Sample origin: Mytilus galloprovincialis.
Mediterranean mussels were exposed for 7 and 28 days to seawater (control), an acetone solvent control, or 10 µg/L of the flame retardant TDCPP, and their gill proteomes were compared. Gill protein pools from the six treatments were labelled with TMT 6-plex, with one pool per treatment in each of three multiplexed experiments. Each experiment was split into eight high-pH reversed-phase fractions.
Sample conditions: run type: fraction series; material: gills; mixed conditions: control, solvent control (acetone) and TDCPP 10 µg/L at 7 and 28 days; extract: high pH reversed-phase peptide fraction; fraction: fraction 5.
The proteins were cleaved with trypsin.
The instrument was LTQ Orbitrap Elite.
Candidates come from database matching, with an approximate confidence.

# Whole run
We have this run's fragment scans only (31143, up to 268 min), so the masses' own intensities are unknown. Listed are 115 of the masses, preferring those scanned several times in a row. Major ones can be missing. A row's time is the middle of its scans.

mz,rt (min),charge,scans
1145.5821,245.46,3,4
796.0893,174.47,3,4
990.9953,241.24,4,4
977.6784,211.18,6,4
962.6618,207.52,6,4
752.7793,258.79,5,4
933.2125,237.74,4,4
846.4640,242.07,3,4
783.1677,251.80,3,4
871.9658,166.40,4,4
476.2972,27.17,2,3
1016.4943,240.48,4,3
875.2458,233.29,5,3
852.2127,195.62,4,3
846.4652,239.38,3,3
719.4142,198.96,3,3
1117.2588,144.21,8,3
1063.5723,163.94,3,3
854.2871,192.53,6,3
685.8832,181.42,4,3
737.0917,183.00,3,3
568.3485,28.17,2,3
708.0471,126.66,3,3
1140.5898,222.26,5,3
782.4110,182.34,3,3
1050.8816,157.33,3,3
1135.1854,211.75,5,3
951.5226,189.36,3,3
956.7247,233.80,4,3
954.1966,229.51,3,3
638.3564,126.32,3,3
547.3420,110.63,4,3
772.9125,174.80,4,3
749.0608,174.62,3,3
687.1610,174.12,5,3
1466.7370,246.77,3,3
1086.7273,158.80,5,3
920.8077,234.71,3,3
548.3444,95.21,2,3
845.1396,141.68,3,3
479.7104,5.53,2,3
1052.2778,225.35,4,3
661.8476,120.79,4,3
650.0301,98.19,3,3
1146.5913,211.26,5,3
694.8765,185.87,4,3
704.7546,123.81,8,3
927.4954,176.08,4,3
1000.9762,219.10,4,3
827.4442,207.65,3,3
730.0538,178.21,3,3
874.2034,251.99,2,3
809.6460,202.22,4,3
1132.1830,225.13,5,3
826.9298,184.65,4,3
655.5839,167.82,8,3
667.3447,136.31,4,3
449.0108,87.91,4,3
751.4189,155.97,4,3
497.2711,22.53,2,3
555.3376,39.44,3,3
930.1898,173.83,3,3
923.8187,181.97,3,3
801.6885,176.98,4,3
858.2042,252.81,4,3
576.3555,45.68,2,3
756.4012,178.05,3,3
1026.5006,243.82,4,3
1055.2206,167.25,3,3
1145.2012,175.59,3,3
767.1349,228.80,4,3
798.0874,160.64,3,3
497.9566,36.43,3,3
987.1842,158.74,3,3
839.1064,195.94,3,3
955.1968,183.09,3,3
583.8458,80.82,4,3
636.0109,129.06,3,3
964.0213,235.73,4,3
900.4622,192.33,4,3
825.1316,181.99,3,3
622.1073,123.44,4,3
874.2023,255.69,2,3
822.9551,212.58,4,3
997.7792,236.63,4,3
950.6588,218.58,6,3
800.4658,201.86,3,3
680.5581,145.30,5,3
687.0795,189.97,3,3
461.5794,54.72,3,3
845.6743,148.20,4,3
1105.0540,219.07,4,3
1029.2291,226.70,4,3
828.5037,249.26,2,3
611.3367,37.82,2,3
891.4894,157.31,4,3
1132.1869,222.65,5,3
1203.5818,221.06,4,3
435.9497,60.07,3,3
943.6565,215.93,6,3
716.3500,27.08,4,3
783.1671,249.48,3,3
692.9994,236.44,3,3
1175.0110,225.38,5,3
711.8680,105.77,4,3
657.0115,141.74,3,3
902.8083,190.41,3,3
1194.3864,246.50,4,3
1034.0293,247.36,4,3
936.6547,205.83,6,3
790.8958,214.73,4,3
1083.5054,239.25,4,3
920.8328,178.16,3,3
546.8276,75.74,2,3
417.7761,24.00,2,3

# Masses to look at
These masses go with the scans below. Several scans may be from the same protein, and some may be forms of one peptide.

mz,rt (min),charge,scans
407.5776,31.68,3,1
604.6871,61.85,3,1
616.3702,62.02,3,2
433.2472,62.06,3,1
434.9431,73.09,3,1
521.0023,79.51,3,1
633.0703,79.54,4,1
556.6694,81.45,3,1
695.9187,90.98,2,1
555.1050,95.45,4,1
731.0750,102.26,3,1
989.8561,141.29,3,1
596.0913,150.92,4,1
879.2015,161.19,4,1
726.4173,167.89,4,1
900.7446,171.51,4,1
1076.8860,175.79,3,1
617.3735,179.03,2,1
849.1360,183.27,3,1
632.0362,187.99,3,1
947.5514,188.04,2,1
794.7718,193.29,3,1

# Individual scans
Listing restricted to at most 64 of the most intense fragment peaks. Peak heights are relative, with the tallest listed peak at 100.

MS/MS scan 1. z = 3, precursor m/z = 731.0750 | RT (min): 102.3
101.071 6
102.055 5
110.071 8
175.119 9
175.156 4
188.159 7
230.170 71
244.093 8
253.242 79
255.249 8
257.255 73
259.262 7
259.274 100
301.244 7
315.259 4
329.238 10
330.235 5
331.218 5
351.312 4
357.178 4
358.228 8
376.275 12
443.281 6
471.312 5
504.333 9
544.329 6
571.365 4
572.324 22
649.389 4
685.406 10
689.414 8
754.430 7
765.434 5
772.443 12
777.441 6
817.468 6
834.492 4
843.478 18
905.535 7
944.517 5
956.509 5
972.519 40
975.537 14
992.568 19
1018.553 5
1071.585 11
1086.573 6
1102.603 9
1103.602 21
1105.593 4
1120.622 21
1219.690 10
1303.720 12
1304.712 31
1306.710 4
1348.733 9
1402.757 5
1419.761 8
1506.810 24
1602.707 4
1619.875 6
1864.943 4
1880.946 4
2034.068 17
Best candidate: [TMT6plex]-VNELSAEVQSAQSSK[TMT6plex]R (very strong, 99%)
From: Myosin heavy chain (MHC, Q9U0S7)
Explained peaks:
| m/z | ion |
|---|---|
| 175.12 | y1 |
| 834.49 | y5 |
| 905.54 | y6 |
| 992.57 | y7 |
| 1120.62 | y8 |
| 1219.69 | y9 |
| 1348.73 | y10 |
| 1419.76 | y11 |
| 1506.81 | y12 |
| 1619.88 | y13 |
| 329.24 | b1 |
| 443.28 | b2 |
| 572.32 | b3 |
| 685.41 | b4 |
| 772.44 | b5 |
| 843.48 | b6 |
| 972.52 | b7 |
| 1071.59 | b8 |
| 689.41 | y4-NH3 |
| 817.47 | y5-NH3 |
| 975.54 | y7-NH3 |
| 1102.60 | y8-H2O |
| 1103.60 | y8-NH3 |
| 1402.76 | y11-NH3 |
| 754.43 | b5-H2O |
| 301.24 | a1 |
| 544.33 | a3 |
| 944.52 | a7 |
| 357.18 | int NEL |
| 101.07 | immonium Q |
| 102.06 | immonium E |
| 230.17 | whole tag |

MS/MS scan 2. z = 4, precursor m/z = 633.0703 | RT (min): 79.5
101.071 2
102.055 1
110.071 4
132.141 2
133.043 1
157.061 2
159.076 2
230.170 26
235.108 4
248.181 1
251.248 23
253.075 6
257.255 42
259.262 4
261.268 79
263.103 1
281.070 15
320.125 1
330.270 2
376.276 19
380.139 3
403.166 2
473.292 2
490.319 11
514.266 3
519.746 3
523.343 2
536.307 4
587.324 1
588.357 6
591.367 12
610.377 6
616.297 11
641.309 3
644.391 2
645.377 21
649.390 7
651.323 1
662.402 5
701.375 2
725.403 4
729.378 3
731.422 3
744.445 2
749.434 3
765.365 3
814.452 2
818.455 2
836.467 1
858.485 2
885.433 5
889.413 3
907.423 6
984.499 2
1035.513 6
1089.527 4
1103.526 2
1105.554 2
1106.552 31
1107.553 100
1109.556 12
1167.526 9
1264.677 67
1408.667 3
Best candidate: [TMT6plex]-M[Oxidation]HHNLC[Carbamidomethyl]ELQVDASSATNK[TMT6plex] (very strong, 99%)
From: NTR domain-containing protein (MGAL_10B092205A, A0A8B6BPL4)
Explained peaks:
| m/z | ion |
|---|---|
| 376.28 | y1 |
| 490.32 | y2 |
| 591.37 | y3 |
| 662.40 | y4 |
| 749.43 | y5 |
| 836.47 | y6 |
| 514.27 | b2 |
| 651.32 | b3 |
| 765.37 | b4 |
| 519.75 | b6^2 |
| 1167.53 | b7 |
| 1408.67 | b9 |
| 473.29 | y2-NH3 |
| 644.39 | y4-H2O |
| 645.38 | y4-NH3 |
| 731.42 | y5-H2O |
| 818.46 | y6-H2O |
| 587.32 | b3-CH4SO |
| 814.45 | b5-CH4SO |
| 1103.53 | b7-CH4SO |
| 101.07 | immonium Q |
| 102.06 | immonium E |
| 110.07 | immonium H |
| 133.04 | immonium C(cam) |
| 230.17 | whole tag |

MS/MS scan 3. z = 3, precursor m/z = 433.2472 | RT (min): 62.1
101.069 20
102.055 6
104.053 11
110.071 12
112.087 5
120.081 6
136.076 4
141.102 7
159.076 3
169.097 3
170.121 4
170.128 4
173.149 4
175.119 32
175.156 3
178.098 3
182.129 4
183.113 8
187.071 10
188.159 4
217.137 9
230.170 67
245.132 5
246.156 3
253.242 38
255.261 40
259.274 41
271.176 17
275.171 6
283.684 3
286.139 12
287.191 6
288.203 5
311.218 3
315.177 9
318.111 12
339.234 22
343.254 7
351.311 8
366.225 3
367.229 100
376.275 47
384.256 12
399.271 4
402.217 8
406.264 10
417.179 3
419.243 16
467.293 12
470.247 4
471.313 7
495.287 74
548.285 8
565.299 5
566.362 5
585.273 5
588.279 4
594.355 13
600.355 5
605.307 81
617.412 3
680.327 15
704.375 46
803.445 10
Best candidate: [TMT6plex]-HQVVGEMLR (very strong, 99%)
From: Heparan sulfate proteoglycan 2 (Perlecan) (MGAL_10B011369, A0A8B6D4G6)
Explained peaks:
| m/z | ion |
|---|---|
| 175.12 | y1 |
| 288.20 | y2 |
| 419.24 | y3 |
| 548.29 | y4 |
| 605.31 | y5 |
| 704.38 | y6 |
| 803.45 | y7 |
| 367.23 | b1 |
| 495.29 | b2 |
| 594.36 | b3 |
| 271.18 | y2-NH3 |
| 402.22 | y3-NH3 |
| 588.28 | y5-NH3 |
| 339.23 | a1 |
| 467.29 | a2 |
| 566.36 | a3 |
| 159.08 | int GE-CO |
| 187.07 | int GE |
| 217.14 | int ML-CO |
| 245.13 | int ML |
| 286.14 | int VGE |
| 318.11 | int GEM |
| 417.18 | int VGEM |
| 101.07 | immonium Q |
| 102.06 | immonium E |
| 104.05 | immonium M |
| 110.07 | immonium H |
| 112.09 | immonium R-NH3 |
| 230.17 | whole tag |

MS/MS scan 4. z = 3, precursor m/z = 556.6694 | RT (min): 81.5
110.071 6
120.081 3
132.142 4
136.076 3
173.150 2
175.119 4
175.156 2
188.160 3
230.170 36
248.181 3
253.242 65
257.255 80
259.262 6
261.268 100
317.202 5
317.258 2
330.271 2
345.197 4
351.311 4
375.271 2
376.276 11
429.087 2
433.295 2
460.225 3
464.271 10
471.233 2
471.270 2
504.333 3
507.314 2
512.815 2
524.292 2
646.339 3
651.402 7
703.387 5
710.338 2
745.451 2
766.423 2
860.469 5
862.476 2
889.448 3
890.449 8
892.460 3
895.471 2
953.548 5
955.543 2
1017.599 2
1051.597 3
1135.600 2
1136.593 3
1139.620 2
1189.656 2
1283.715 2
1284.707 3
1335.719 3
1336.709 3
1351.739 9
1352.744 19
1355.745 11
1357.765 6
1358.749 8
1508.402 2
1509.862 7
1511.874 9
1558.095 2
Best candidate: [TMT6plex]-SVK[TMT6plex]EDFQK[TMT6plex] (strong, 90%)
From: Uncharacterized protein (MGAL_10B065112, A0A8B6FZZ5)
Explained peaks:
| m/z | ion |
|---|---|
| 376.28 | y1 |
| 504.33 | y2 |
| 651.40 | y3 |
| 766.42 | y4 |
| 895.47 | y5 |
| 317.20 | b1 |
| 1017.60 | b5 |
| 120.08 | immonium F |
| 230.17 | whole tag |

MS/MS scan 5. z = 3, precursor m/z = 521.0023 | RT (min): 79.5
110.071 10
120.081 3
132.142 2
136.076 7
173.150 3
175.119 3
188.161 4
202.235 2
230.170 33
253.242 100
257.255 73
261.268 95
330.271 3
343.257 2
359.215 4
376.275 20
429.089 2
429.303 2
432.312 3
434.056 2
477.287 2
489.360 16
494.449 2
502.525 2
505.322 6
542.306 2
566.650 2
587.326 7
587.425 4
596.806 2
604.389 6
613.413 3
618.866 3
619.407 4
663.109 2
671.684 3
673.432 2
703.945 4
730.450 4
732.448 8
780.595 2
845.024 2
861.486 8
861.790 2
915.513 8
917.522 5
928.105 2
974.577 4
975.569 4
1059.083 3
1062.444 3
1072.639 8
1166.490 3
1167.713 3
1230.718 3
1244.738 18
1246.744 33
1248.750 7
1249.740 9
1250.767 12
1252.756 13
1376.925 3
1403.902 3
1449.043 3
Best candidate: [TMT6plex]-K[TMT6plex]LEQDLK[TMT6plex] (weak, 45%) or [TMT6plex]-K[TMT6plex]IEQDLK[TMT6plex] (weak, 45%)
These differ only by I and L, which have the same mass.
From: Myosin heavy chain (MHC, Q9U0S7)
Explained peaks (best match):
| m/z | ion |
|---|---|
| 376.28 | y1 |
| 489.36 | y2 |
| 604.39 | y3 |
| 732.45 | y4 |
| 861.49 | y5 |
| 974.58 | y6 |
| 587.43 | b1 |
| 1072.64 | b5 |
| 1167.71 | b6-H2O |
| 230.17 | whole tag |

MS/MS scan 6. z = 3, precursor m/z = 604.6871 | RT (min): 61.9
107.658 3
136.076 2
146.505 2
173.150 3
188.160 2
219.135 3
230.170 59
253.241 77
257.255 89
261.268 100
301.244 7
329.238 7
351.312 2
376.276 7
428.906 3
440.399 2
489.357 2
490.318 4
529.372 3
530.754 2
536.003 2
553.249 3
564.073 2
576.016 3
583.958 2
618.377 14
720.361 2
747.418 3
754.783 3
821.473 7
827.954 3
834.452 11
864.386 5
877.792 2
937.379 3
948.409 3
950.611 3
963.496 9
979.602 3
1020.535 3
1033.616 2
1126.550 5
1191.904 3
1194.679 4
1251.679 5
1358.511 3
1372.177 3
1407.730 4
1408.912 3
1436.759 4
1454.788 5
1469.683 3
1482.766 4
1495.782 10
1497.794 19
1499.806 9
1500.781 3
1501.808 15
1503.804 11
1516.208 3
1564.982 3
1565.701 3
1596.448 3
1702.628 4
Best candidate: [TMT6plex]-VK[TMT6plex]YESEGANK[TMT6plex] (strong, 90%)
From: Myosin heavy chain (MHC, Q9U0S7)
Explained peaks:
| m/z | ion |
|---|---|
| 376.28 | y1 |
| 490.32 | y2 |
| 618.38 | y4 |
| 747.42 | y5 |
| 834.45 | y6 |
| 963.50 | y7 |
| 1126.55 | y8 |
| 329.24 | b1 |
| 1194.68 | b6 |
| 301.24 | a1 |
| 136.08 | immonium Y |
| 230.17 | whole tag |

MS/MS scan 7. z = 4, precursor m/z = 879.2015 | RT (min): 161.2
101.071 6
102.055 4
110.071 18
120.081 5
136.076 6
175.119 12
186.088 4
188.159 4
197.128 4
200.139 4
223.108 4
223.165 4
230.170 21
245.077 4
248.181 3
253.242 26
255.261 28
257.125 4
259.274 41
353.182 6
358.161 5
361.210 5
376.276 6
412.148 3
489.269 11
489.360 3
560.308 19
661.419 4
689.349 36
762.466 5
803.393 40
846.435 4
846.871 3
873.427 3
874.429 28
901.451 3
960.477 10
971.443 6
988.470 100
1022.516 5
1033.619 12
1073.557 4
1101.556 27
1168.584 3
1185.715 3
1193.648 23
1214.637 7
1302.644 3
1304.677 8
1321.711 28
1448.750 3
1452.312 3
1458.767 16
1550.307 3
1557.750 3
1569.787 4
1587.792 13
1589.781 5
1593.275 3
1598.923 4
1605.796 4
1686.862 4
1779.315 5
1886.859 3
Best candidate: [TMT6plex]-MQAENANIIQQLEDVEHQC[Carbamidomethyl]SAITK[TMT6plex]ER (very strong, 99%)
From: Myosin heavy chain (MHC, Q9U0S7)
Explained peaks:
| m/z | ion |
|---|---|
| 175.12 | y1 |
| 661.42 | y3 |
| 762.47 | y4 |
| 1033.62 | y7 |
| 1193.65 | y8 |
| 1321.71 | y9 |
| 1458.77 | y10 |
| 901.45 | y13^2 |
| 1022.52 | y15^2 |
| 361.21 | b1 |
| 489.27 | b2 |
| 560.31 | b3 |
| 689.35 | b4 |
| 803.39 | b5 |
| 874.43 | b6 |
| 988.47 | b7 |
| 1101.56 | b8 |
| 1214.64 | b9 |
| 1304.68 | y9-NH3 |
| 1569.79 | y11-H2O |
| 971.44 | b7-NH3 |
| 846.44 | a6 |
| 960.48 | a7 |
| 1073.56 | a8 |
| 186.09 | int NA |
| 245.08 | int ED |
| 257.13 | int QQ |
| 358.16 | int LED |
| 101.07 | immonium Q |
| 102.06 | immonium E |
| 110.07 | immonium H |
| 230.17 | whole tag |

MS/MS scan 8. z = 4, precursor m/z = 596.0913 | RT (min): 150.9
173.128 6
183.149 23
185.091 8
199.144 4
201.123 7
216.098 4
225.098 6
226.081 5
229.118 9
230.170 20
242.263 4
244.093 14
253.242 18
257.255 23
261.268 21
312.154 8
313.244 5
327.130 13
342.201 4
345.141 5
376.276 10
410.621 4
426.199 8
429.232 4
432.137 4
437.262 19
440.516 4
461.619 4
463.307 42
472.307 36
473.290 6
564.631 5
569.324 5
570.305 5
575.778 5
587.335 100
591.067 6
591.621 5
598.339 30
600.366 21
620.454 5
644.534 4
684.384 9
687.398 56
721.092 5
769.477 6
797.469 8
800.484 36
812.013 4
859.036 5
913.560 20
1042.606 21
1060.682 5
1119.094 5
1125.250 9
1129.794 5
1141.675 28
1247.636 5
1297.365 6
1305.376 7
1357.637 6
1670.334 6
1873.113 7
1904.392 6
Best candidate: NK[TMT6plex]DPINETVVELLSHSK[TMT6plex] (very strong, 99%)
From: Myosin heavy chain (MHC, Q9U0S7)
Explained peaks:
| m/z | ion |
|---|---|
| 376.28 | y1 |
| 463.31 | y2 |
| 600.37 | y3 |
| 687.40 | y4 |
| 800.48 | y5 |
| 913.56 | y6 |
| 1042.61 | y7 |
| 1141.68 | y8 |
| 472.31 | b2 |
| 587.34 | b3 |
| 684.38 | b4 |
| 797.47 | b5 |
| 569.32 | b3-H2O |
| 570.31 | b3-NH3 |
| 769.48 | a5 |
| 173.13 | int TV-CO |
| 199.14 | int VV |
| 201.12 | int TV |
| 216.10 | int NE-CO |
| 225.10 | int SH |
| 226.08 | int NE-H2O |
| 229.12 | int VE |
| 244.09 | int NE |
| 327.13 | int NET-H2O |
| 342.20 | int VEL |
| 345.14 | int NET |
| 429.23 | int ETVV |
| 473.29 | int K[TMT6plex]D |
| 230.17 | whole tag |

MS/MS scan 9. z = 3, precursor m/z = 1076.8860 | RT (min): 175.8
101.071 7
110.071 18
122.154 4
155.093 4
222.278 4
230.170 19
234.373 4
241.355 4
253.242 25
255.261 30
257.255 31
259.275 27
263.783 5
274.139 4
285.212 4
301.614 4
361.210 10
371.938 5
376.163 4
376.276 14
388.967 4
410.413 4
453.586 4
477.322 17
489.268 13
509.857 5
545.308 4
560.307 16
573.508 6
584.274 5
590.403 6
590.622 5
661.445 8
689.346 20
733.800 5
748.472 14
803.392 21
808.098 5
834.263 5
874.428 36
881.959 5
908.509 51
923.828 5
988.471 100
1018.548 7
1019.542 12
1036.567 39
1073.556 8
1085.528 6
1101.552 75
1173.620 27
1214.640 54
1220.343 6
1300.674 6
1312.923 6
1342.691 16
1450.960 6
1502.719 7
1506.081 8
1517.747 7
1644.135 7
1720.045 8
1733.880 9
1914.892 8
Against scan 7, the neutral mass is about 285.14 Da lighter. Recurring here: scan 7's b2, b3, b4, b5, b6, b7, b8 and b9. Shifted by that mass: that scan's y3 to 376.28 (y1 here), y4 to 477.32 (y2 here), y7 to 748.47 (y5 here), y8 to 908.51 (y6 here), y9 to 1036.57 (y7 here).
Best candidate: [TMT6plex]-MQAENANIIQQLEDVEHQC[Carbamidomethyl]SAITK[TMT6plex] (very strong, 99%)
From: Myosin heavy chain (MHC, Q9U0S7)
Explained peaks:
| m/z | ion |
|---|---|
| 376.28 | y1 |
| 477.32 | y2 |
| 590.40 | y3 |
| 661.45 | y4 |
| 748.47 | y5 |
| 908.51 | y6 |
| 1036.57 | y7 |
| 1173.62 | y8 |
| 361.21 | b1 |
| 489.27 | b2 |
| 560.31 | b3 |
| 689.35 | b4 |
| 803.39 | b5 |
| 874.43 | b6 |
| 988.47 | b7 |
| 1101.55 | b8 |
| 1214.64 | b9 |
| 1342.69 | b10 |
| 1018.55 | y7-H2O |
| 1019.54 | y7-NH3 |
| 1073.56 | a8 |
| 101.07 | immonium Q |
| 110.07 | immonium H |
| 230.17 | whole tag |

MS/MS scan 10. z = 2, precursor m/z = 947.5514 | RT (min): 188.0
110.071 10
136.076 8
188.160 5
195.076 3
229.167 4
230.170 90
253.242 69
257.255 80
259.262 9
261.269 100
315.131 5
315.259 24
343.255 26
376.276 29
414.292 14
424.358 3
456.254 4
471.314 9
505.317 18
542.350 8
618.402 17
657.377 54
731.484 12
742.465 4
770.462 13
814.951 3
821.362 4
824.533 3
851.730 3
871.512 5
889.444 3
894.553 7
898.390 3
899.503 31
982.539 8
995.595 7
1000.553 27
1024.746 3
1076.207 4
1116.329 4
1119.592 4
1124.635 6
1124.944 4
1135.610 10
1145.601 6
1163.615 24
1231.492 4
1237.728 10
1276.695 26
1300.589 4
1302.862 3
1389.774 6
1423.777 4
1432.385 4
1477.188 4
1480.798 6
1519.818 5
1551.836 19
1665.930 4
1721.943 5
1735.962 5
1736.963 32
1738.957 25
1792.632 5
Best candidate: [TMT6plex]-IAGADIETYLLEK[TMT6plex] (very strong, 99%)
From: Myosin heavy chain (MHC, Q9U0S7)
Explained peaks:
| m/z | ion |
|---|---|
| 376.28 | y1 |
| 505.32 | y2 |
| 618.40 | y3 |
| 731.48 | y4 |
| 894.55 | y5 |
| 995.60 | y6 |
| 1124.64 | y7 |
| 1237.73 | y8 |
| 1423.78 | y10 |
| 1480.80 | y11 |
| 1551.84 | y12 |
| 343.26 | b1 |
| 414.29 | b2 |
| 471.31 | b3 |
| 542.35 | b4 |
| 657.38 | b5 |
| 770.46 | b6 |
| 899.50 | b7 |
| 1000.55 | b8 |
| 1163.62 | b9 |
| 1276.70 | b10 |
| 1389.77 | b11 |
| 982.54 | b8-H2O |
| 1145.60 | b9-H2O |
| 315.26 | a1 |
| 742.47 | a6 |
| 871.51 | a7 |
| 315.13 | int AGAD |
| 136.08 | immonium Y |
| 230.17 | whole tag |

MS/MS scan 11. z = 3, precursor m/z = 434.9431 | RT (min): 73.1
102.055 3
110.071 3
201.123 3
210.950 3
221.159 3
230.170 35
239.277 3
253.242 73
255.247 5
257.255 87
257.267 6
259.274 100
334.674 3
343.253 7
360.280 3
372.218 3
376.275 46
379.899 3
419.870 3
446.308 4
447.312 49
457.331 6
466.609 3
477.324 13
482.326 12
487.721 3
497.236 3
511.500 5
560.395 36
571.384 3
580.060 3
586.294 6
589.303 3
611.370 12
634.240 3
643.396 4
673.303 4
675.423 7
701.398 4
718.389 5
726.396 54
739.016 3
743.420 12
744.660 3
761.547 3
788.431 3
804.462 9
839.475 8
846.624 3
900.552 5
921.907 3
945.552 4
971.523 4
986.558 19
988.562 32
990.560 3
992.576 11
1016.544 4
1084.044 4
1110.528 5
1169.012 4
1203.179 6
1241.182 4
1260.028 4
Best candidate: [TMT6plex]-LREDLAK[TMT6plex] (very strong, 98%)
From: Myosin heavy chain (MHC, Q9U0S7)
Explained peaks:
| m/z | ion |
|---|---|
| 376.28 | y1 |
| 447.31 | y2 |
| 560.40 | y3 |
| 675.42 | y4 |
| 804.46 | y5 |
| 343.25 | b1 |
| 743.42 | b4 |
| 372.22 | b4^2 |
| 482.33 | b2-NH3 |
| 611.37 | b3-NH3 |
| 726.40 | b4-NH3 |
| 839.48 | b5-NH3 |
| 102.06 | immonium E |
| 230.17 | whole tag |

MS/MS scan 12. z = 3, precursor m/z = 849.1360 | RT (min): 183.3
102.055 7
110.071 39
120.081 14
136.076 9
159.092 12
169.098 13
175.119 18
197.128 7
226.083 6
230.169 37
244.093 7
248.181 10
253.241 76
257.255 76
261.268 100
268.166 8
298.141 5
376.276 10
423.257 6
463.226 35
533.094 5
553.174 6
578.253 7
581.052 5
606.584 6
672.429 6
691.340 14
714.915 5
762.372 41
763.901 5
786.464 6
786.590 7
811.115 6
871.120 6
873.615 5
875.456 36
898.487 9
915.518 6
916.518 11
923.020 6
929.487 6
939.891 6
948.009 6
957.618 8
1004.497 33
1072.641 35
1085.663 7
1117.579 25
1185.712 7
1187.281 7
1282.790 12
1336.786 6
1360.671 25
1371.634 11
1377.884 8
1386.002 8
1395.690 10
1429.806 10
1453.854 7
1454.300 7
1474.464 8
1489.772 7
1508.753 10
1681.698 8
Best candidate: [TMT6plex]-K[TMT6plex]LEQDINELEIALDSSNR (very strong, 99%)
From: Myosin heavy chain (MHC, Q9U0S7)
Explained peaks:
| m/z | ion |
|---|---|
| 175.12 | y1 |
| 463.23 | y4 |
| 578.25 | y5 |
| 691.34 | y6 |
| 762.37 | y7 |
| 875.46 | y8 |
| 1004.50 | y9 |
| 1117.58 | y10 |
| 1360.67 | y12 |
| 957.62 | b4 |
| 1072.64 | b5 |
| 1185.71 | b6 |
| 714.92 | b8^2 |
| 102.06 | immonium E |
| 230.17 | whole tag |

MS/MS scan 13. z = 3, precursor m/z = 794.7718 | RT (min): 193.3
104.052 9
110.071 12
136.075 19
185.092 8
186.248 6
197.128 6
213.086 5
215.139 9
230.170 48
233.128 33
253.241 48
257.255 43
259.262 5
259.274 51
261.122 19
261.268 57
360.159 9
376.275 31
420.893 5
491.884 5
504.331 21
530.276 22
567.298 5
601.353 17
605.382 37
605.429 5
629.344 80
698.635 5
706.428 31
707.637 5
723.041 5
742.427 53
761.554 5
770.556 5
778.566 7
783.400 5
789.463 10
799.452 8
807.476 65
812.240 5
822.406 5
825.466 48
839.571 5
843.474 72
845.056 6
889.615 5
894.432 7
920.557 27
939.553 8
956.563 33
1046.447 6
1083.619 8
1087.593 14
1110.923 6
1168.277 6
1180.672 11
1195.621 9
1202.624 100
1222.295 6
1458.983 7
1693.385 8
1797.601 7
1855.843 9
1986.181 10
Best candidate: [TMT6plex]-DQGVLTLMDPYLTTTQK[TMT6plex] (very strong, 99%)
From: Uncharacterized protein (MGAL_10B045587, A0A8B6D2K8)
Explained peaks:
| m/z | ion |
|---|---|
| 376.28 | y1 |
| 504.33 | y2 |
| 605.38 | y3 |
| 706.43 | y4 |
| 807.48 | y5 |
| 920.56 | y6 |
| 1083.62 | y7 |
| 1180.67 | y8 |
| 530.28 | b3 |
| 629.34 | b4 |
| 742.43 | b5 |
| 843.47 | b6 |
| 956.56 | b7 |
| 1087.59 | b8 |
| 1202.62 | b9 |
| 789.46 | y5-H2O |
| 825.47 | b6-H2O |
| 601.35 | a4 |
| 185.09 | int DP-CO |
| 197.13 | int LT-H2O |
| 213.09 | int DP |
| 215.14 | int LT |
| 233.13 | int PY-CO |
| 261.12 | int PY |
| 360.16 | int LMD |
| 104.05 | immonium M |
| 136.08 | immonium Y |
| 230.17 | whole tag |

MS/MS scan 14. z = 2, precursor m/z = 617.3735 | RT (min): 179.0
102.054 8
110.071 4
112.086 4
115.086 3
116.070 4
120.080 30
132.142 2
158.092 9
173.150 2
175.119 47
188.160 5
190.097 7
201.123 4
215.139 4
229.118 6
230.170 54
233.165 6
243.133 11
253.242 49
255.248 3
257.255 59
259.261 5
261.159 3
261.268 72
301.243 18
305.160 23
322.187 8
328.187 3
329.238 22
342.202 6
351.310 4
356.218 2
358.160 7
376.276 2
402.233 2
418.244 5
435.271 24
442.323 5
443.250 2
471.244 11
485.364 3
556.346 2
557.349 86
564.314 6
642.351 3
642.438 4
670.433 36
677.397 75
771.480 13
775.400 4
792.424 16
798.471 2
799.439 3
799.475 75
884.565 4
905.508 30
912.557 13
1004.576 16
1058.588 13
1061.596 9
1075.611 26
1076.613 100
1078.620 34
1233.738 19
Best candidate: [TMT6plex]-VLDIELFR (very strong, 99%)
From: serine--tRNA ligase (MGAL_10B017460, A0A8B6DXE5)
Explained peaks:
| m/z | ion |
|---|---|
| 175.12 | y1 |
| 322.19 | y2 |
| 435.27 | y3 |
| 564.31 | y4 |
| 677.40 | y5 |
| 792.42 | y6 |
| 905.51 | y7 |
| 329.24 | b1 |
| 442.32 | b2 |
| 557.35 | b3 |
| 670.43 | b4 |
| 799.48 | b5 |
| 912.56 | b6 |
| 158.09 | y1-NH3 |
| 305.16 | y2-NH3 |
| 418.24 | y3-NH3 |
| 775.40 | y6-NH3 |
| 301.24 | a1 |
| 642.44 | a4 |
| 771.48 | a5 |
| 884.57 | a6 |
| 1233.74 | p |
| 201.12 | int LD-CO |
| 215.14 | int IE-CO |
| 229.12 | int LD |
| 233.17 | int LF-CO |
| 243.13 | int IE |
| 261.16 | int LF |
| 342.20 | int LDI |
| 356.22 | int IEL |
| 358.16 | int DIE |
| 471.24 | int LDIE |
| 102.05 | immonium E |
| 112.09 | immonium R-NH3 |
| 120.08 | immonium F |
| 230.17 | whole tag |

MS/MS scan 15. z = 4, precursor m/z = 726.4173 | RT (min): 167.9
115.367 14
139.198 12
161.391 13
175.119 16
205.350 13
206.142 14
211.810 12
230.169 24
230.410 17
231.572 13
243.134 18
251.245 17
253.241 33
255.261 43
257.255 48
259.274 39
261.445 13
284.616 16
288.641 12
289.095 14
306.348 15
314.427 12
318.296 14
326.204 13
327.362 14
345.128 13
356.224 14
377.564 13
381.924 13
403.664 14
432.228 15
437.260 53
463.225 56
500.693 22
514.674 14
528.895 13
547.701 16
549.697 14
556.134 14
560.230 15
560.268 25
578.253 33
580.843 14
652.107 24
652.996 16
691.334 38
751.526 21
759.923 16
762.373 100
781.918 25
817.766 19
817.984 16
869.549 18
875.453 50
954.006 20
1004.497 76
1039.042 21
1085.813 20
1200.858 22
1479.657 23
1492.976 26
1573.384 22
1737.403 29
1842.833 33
Relative to scan 12, the neutral mass is about 357.25 Da heavier. Shared peaks include that scan's y1, y4, y5, y6, y7, y8 and y9.
Best candidate: [TMT6plex]-K[TMT6plex]K[TMT6plex]LEQDINELEIALDSSNR (strong, 90%)
From: Myosin heavy chain (MHC, Q9U0S7)
Explained peaks:
| m/z | ion |
|---|---|
| 175.12 | y1 |
| 463.23 | y4 |
| 578.25 | y5 |
| 691.33 | y6 |
| 762.37 | y7 |
| 875.45 | y8 |
| 1004.50 | y9 |
| 230.17 | whole tag |

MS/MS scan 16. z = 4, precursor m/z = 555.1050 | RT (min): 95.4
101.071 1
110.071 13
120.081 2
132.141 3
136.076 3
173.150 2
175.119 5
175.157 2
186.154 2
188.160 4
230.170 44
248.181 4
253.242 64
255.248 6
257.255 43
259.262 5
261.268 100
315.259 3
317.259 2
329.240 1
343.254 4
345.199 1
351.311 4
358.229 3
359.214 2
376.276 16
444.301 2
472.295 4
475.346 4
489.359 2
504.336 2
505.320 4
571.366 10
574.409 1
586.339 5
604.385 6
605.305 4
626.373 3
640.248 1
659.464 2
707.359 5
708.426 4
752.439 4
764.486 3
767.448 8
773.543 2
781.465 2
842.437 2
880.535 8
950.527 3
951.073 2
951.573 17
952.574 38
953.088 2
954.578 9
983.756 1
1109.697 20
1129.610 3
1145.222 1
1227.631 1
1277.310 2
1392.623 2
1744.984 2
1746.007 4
Best candidate: [TMT6plex]-QIDK[TMT6plex]EVDK[TMT6plex]VVK[TMT6plex] (strong, 85%) or another sequence or form (very weak, 15%)
From: Uncharacterized protein (MGAL_10B062562, A0A8B6HRQ7)
Explained peaks:
| m/z | ion |
|---|---|
| 376.28 | y1 |
| 475.35 | y2 |
| 574.41 | y3 |
| 358.23 | b1 |
| 586.34 | b3 |
| 472.30 | b4^2 |
| 101.07 | immonium Q |
| 230.17 | whole tag |

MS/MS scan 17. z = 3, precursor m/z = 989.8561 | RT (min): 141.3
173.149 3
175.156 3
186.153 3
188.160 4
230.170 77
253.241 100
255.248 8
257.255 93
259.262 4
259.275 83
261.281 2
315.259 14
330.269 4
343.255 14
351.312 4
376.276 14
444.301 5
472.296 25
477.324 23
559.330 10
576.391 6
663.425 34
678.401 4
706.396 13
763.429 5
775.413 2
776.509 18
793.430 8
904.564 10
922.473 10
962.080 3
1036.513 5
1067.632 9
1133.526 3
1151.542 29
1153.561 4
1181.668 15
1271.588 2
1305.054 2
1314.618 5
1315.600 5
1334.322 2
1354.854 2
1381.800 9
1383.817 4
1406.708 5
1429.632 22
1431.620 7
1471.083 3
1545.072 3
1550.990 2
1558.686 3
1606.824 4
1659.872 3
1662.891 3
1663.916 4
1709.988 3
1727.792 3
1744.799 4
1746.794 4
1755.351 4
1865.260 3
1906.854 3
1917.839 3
Best candidate: [TMT6plex]-IESFSENDYDK[TMT6plex]NYQISVTK[TMT6plex] (very strong, 99%)
From: NTR domain-containing protein (MGAL_10B092205A, A0A8B6BPL4)
Explained peaks:
| m/z | ion |
|---|---|
| 376.28 | y1 |
| 477.32 | y2 |
| 576.39 | y3 |
| 663.43 | y4 |
| 776.51 | y5 |
| 904.56 | y6 |
| 1067.63 | y7 |
| 1181.67 | y8 |
| 343.26 | b1 |
| 472.30 | b2 |
| 559.33 | b3 |
| 706.40 | b4 |
| 793.43 | b5 |
| 922.47 | b6 |
| 1036.51 | b7 |
| 1151.54 | b8 |
| 1429.63 | b10 |
| 775.41 | b5-H2O |
| 1133.53 | b8-H2O |
| 315.26 | a1 |
| 444.30 | a2 |
| 678.40 | a4 |
| 763.43 | int K[TMT6plex]NYQ |
| 230.17 | whole tag |

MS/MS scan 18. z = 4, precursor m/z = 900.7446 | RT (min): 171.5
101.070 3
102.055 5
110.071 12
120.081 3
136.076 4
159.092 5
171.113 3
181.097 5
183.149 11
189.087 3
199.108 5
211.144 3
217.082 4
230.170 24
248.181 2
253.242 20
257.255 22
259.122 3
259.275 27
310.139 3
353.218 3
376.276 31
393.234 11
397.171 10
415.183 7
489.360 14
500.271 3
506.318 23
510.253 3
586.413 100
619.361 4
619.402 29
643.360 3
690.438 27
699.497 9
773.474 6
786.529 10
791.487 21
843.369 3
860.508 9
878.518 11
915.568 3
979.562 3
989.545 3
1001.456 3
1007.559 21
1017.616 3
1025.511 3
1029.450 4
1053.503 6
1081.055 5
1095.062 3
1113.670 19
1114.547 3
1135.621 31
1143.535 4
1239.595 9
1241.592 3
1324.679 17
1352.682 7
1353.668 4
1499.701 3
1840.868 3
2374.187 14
Best candidate: [TMT6plex]-YLIATSEQPIAAYHRDEWIPTESLPIK[TMT6plex] (very strong, 99%)
From: serine--tRNA ligase (MGAL_10B017460, A0A8B6DXE5)
Explained peaks:
| m/z | ion |
|---|---|
| 376.28 | y1 |
| 489.36 | y2 |
| 586.41 | y3 |
| 699.50 | y4 |
| 786.53 | y5 |
| 915.57 | y6 |
| 1113.67 | y8 |
| 393.23 | b1 |
| 506.32 | b2 |
| 619.40 | b3 |
| 690.44 | b4 |
| 791.49 | b5 |
| 878.52 | b6 |
| 1007.56 | b7 |
| 1135.62 | b8 |
| 2374.19 | b18 |
| 773.47 | b5-H2O |
| 860.51 | b6-H2O |
| 989.55 | b7-H2O |
| 979.56 | a7 |
| 171.11 | int PT-CO |
| 181.10 | int PT-H2O |
| 183.15 | int PI-CO |
| 189.09 | int TS |
| 199.11 | int PT |
| 211.14 | int PI |
| 217.08 | int SE |
| 353.22 | int PIAA |
| 415.18 | int PTES |
| 101.07 | immonium Q |
| 102.06 | immonium E |
| 110.07 | immonium H |
| 136.08 | immonium Y |
| 159.09 | immonium W |
| 230.17 | whole tag |

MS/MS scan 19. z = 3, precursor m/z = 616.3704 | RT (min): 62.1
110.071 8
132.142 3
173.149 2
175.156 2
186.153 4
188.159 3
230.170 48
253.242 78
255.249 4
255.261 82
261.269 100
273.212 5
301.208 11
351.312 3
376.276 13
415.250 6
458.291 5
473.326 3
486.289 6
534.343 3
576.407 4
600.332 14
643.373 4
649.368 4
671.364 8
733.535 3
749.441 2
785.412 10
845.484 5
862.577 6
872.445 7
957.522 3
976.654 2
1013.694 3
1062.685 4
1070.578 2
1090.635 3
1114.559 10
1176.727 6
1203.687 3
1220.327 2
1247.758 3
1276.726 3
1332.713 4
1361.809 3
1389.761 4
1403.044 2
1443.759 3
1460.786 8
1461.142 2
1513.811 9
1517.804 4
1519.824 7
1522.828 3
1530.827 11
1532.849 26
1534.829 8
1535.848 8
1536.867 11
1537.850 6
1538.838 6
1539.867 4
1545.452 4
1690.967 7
Best candidate: [TMT6plex]-ANANANSLEK[TMT6plex]K[TMT6plex] (very strong, 99%)
From: Myosin heavy chain (MHC, Q9U0S7)
Explained peaks:
| m/z | ion |
|---|---|
| 376.28 | y1 |
| 733.54 | y2 |
| 862.58 | y3 |
| 1062.69 | y5 |
| 1176.73 | y6 |
| 1247.76 | y7 |
| 1361.81 | y8 |
| 301.21 | b1 |
| 415.25 | b2 |
| 486.29 | b3 |
| 600.33 | b4 |
| 671.36 | b5 |
| 785.41 | b6 |
| 872.45 | b7 |
| 1114.56 | b9 |
| 273.21 | a1 |
| 458.29 | a3 |
| 643.37 | a5 |
| 230.17 | whole tag |

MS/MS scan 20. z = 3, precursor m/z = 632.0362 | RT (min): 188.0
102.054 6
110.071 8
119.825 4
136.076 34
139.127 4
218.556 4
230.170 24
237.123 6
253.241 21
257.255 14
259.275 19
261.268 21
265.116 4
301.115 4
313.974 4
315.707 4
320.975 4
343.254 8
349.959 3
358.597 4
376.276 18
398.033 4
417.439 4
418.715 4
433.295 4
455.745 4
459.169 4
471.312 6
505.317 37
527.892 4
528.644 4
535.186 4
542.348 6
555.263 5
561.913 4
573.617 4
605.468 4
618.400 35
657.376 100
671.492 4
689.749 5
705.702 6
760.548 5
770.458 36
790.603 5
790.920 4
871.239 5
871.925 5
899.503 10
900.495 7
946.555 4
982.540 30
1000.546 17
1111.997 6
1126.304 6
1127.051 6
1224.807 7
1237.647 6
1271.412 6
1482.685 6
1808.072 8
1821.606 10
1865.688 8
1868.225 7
The same neutral mass as scan 10, at another charge and at about the same time. Recurring here: that scan's b4, b5, b6, b7, b8, y1, y2 and y3.
Best candidate: [TMT6plex]-IAGADIETYLLEK[TMT6plex] (very strong, 99%)
From: Myosin heavy chain (MHC, Q9U0S7)
Explained peaks:
| m/z | ion |
|---|---|
| 376.28 | y1 |
| 505.32 | y2 |
| 618.40 | y3 |
| 343.25 | b1 |
| 471.31 | b3 |
| 542.35 | b4 |
| 657.38 | b5 |
| 770.46 | b6 |
| 899.50 | b7 |
| 1000.55 | b8 |
| 982.54 | b8-H2O |
| 237.12 | int TY-CO |
| 265.12 | int TY |
| 102.05 | immonium E |
| 136.08 | immonium Y |
| 230.17 | whole tag |

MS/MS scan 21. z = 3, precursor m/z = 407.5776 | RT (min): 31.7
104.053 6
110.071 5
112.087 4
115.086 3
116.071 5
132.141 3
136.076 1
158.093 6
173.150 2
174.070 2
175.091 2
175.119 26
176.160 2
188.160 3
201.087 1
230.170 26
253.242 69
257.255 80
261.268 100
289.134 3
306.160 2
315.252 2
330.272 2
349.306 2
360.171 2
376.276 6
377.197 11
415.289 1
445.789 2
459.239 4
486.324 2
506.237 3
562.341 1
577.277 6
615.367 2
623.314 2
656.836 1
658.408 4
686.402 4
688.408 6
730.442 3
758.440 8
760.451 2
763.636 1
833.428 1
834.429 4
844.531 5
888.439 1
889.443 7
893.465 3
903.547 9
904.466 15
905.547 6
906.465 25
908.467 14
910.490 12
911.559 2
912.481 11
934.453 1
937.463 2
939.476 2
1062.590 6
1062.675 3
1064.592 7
Best candidate: [TMT6plex]-GK[TMT6plex]AEAMR (strong, 90%)
From: Myosin heavy chain (MHC, Q9U0S7)
Explained peaks:
| m/z | ion |
|---|---|
| 175.12 | y1 |
| 306.16 | y2 |
| 377.20 | y3 |
| 506.24 | y4 |
| 577.28 | y5 |
| 844.53 | b4 |
| 158.09 | y1-NH3 |
| 289.13 | y2-NH3 |
| 360.17 | y3-NH3 |
| 104.05 | immonium M |
| 112.09 | immonium R-NH3 |
| 230.17 | whole tag |

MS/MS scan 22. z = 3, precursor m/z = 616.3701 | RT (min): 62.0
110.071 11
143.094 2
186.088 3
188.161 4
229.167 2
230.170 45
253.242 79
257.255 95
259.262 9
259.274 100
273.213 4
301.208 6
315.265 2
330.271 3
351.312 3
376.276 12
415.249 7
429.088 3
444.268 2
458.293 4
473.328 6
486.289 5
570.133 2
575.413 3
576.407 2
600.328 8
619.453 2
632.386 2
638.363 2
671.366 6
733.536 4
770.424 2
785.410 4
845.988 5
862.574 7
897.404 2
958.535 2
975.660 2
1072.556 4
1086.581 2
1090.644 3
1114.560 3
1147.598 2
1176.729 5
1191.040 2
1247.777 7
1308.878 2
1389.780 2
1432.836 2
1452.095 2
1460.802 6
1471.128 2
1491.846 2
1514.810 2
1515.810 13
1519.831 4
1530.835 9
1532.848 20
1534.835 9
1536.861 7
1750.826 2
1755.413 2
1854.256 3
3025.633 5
Same precursor as scan 19 and at about the same time. Recurring here: that scan's b5, b6, b9, y1, y2, y3, y6 and y7.
Best candidate: [TMT6plex]-ANANANSLEK[TMT6plex]K[TMT6plex] (strong, 90%)
From: Myosin heavy chain (MHC, Q9U0S7)
Explained peaks:
| m/z | ion |
|---|---|
| 376.28 | y1 |
| 733.54 | y2 |
| 862.57 | y3 |
| 975.66 | y4 |
| 1176.73 | y6 |
| 1247.78 | y7 |
| 1432.84 | y9 |
| 301.21 | b1 |
| 415.25 | b2 |
| 486.29 | b3 |
| 600.33 | b4 |
| 671.37 | b5 |
| 785.41 | b6 |
| 1114.56 | b9 |
| 273.21 | a1 |
| 458.29 | a3 |
| 230.17 | whole tag |

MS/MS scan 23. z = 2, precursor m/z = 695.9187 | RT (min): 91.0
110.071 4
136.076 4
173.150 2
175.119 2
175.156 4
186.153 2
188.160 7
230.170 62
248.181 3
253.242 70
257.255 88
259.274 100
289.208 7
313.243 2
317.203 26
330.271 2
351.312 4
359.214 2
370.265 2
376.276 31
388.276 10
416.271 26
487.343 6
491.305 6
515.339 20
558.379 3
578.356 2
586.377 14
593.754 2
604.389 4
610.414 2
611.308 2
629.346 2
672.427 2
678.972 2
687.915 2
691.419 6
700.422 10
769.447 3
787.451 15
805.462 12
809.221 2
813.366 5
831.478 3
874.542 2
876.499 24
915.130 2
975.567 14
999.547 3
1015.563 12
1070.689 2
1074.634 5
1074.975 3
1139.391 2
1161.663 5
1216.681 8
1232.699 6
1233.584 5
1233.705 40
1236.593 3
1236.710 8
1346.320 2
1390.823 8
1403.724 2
Best candidate: [TMT6plex]-SVVANSLDK[TMT6plex] (very strong, 99%)
From: UDP-glucuronosyltransferase (MGAL_10B065556, A0A8B6BL29)
Explained peaks:
| m/z | ion |
|---|---|
| 376.28 | y1 |
| 491.31 | y2 |
| 604.39 | y3 |
| 691.42 | y4 |
| 805.46 | y5 |
| 876.50 | y6 |
| 975.57 | y7 |
| 1074.63 | y8 |
| 317.20 | b1 |
| 416.27 | b2 |
| 515.34 | b3 |
| 586.38 | b4 |
| 700.42 | b5 |
| 787.45 | b6 |
| 1015.56 | b8 |
| 769.45 | b6-H2O |
| 289.21 | a1 |
| 388.28 | a2 |
| 487.34 | a3 |
| 558.38 | a4 |
| 672.43 | a5 |
| 1390.82 | p |
| 230.17 | whole tag |

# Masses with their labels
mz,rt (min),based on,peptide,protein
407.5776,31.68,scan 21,[TMT6plex]-GK[TMT6plex]AEAMR,MHC
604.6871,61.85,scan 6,[TMT6plex]-VK[TMT6plex]YESEGANK[TMT6plex],MHC
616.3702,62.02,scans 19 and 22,[TMT6plex]-ANANANSLEK[TMT6plex]K[TMT6plex],MHC
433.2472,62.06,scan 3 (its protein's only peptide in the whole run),[TMT6plex]-HQVVGEMLR,Heparan sulfate proteoglycan 2 (Perlecan) (A0A8B6D4G6) (rests on one peptide)
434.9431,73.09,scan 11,[TMT6plex]-LREDLAK[TMT6plex],MHC
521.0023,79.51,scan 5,[TMT6plex]-K[TMT6plex]LEQDLK[TMT6plex] (I or L uncertain),MHC
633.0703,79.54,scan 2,[TMT6plex]-M[Oxidation]HHNLC[Carbamidomethyl]ELQVDASSATNK[TMT6plex],NTR domain-containing protein (A0A8B6BPL4)
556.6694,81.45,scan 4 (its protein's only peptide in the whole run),[TMT6plex]-SVK[TMT6plex]EDFQK[TMT6plex],Uncharacterized protein (A0A8B6FZZ5) (rests on one peptide)
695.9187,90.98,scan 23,[TMT6plex]-SVVANSLDK[TMT6plex],UDP-glucuronosyltransferase (A0A8B6BL29)
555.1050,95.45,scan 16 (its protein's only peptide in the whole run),[TMT6plex]-QIDK[TMT6plex]EVDK[TMT6plex]VVK[TMT6plex],Uncharacterized protein (A0A8B6HRQ7) (rests on one peptide)
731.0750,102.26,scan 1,[TMT6plex]-VNELSAEVQSAQSSK[TMT6plex]R,MHC
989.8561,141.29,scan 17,[TMT6plex]-IESFSENDYDK[TMT6plex]NYQISVTK[TMT6plex],NTR domain-containing protein (A0A8B6BPL4)
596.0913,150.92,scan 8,NK[TMT6plex]DPINETVVELLSHSK[TMT6plex],MHC
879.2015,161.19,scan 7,[TMT6plex]-MQAENANIIQQLEDVEHQC[Carbamidomethyl]SAITK[TMT6plex]ER,MHC
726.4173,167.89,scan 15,[TMT6plex]-K[TMT6plex]K[TMT6plex]LEQDINELEIALDSSNR,MHC
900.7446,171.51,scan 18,[TMT6plex]-YLIATSEQPIAAYHRDEWIPTESLPIK[TMT6plex],serine--tRNA ligase (A0A8B6DXE5)
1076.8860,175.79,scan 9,[TMT6plex]-MQAENANIIQQLEDVEHQC[Carbamidomethyl]SAITK[TMT6plex],MHC
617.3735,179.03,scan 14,[TMT6plex]-VLDIELFR,serine--tRNA ligase (A0A8B6DXE5)
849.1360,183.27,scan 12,[TMT6plex]-K[TMT6plex]LEQDINELEIALDSSNR,MHC
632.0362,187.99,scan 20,[TMT6plex]-IAGADIETYLLEK[TMT6plex],MHC
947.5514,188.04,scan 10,[TMT6plex]-IAGADIETYLLEK[TMT6plex],MHC
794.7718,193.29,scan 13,[TMT6plex]-DQGVLTLMDPYLTTTQK[TMT6plex],Uncharacterized protein (A0A8B6D2K8)

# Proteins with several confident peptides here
- Scans 1, 5, 6, 7, 8, 9, 10, 11, 12, 15, 19, 20, 21 and 22: 12 peptides of Myosin heavy chain (MHC, Q9U0S7). These scans cover residues 25-37, 365-381, 623-629, 818-824, 1044-1069, 1137-1146, 1199-1209, 1371-1377, 1380-1398 and 1477-1492 of its 1705 residues.
- Scans 2 and 17: 2 peptides of NTR domain-containing protein (MGAL_10B092205A, A0A8B6BPL4). These scans cover residues 57-75 and 123-140 of its 198 residues.
- Scans 14 and 18: 2 peptides of serine--tRNA ligase (MGAL_10B017460, A0A8B6DXE5). These scans cover residues 2-9 and 267-293 of its 511 residues.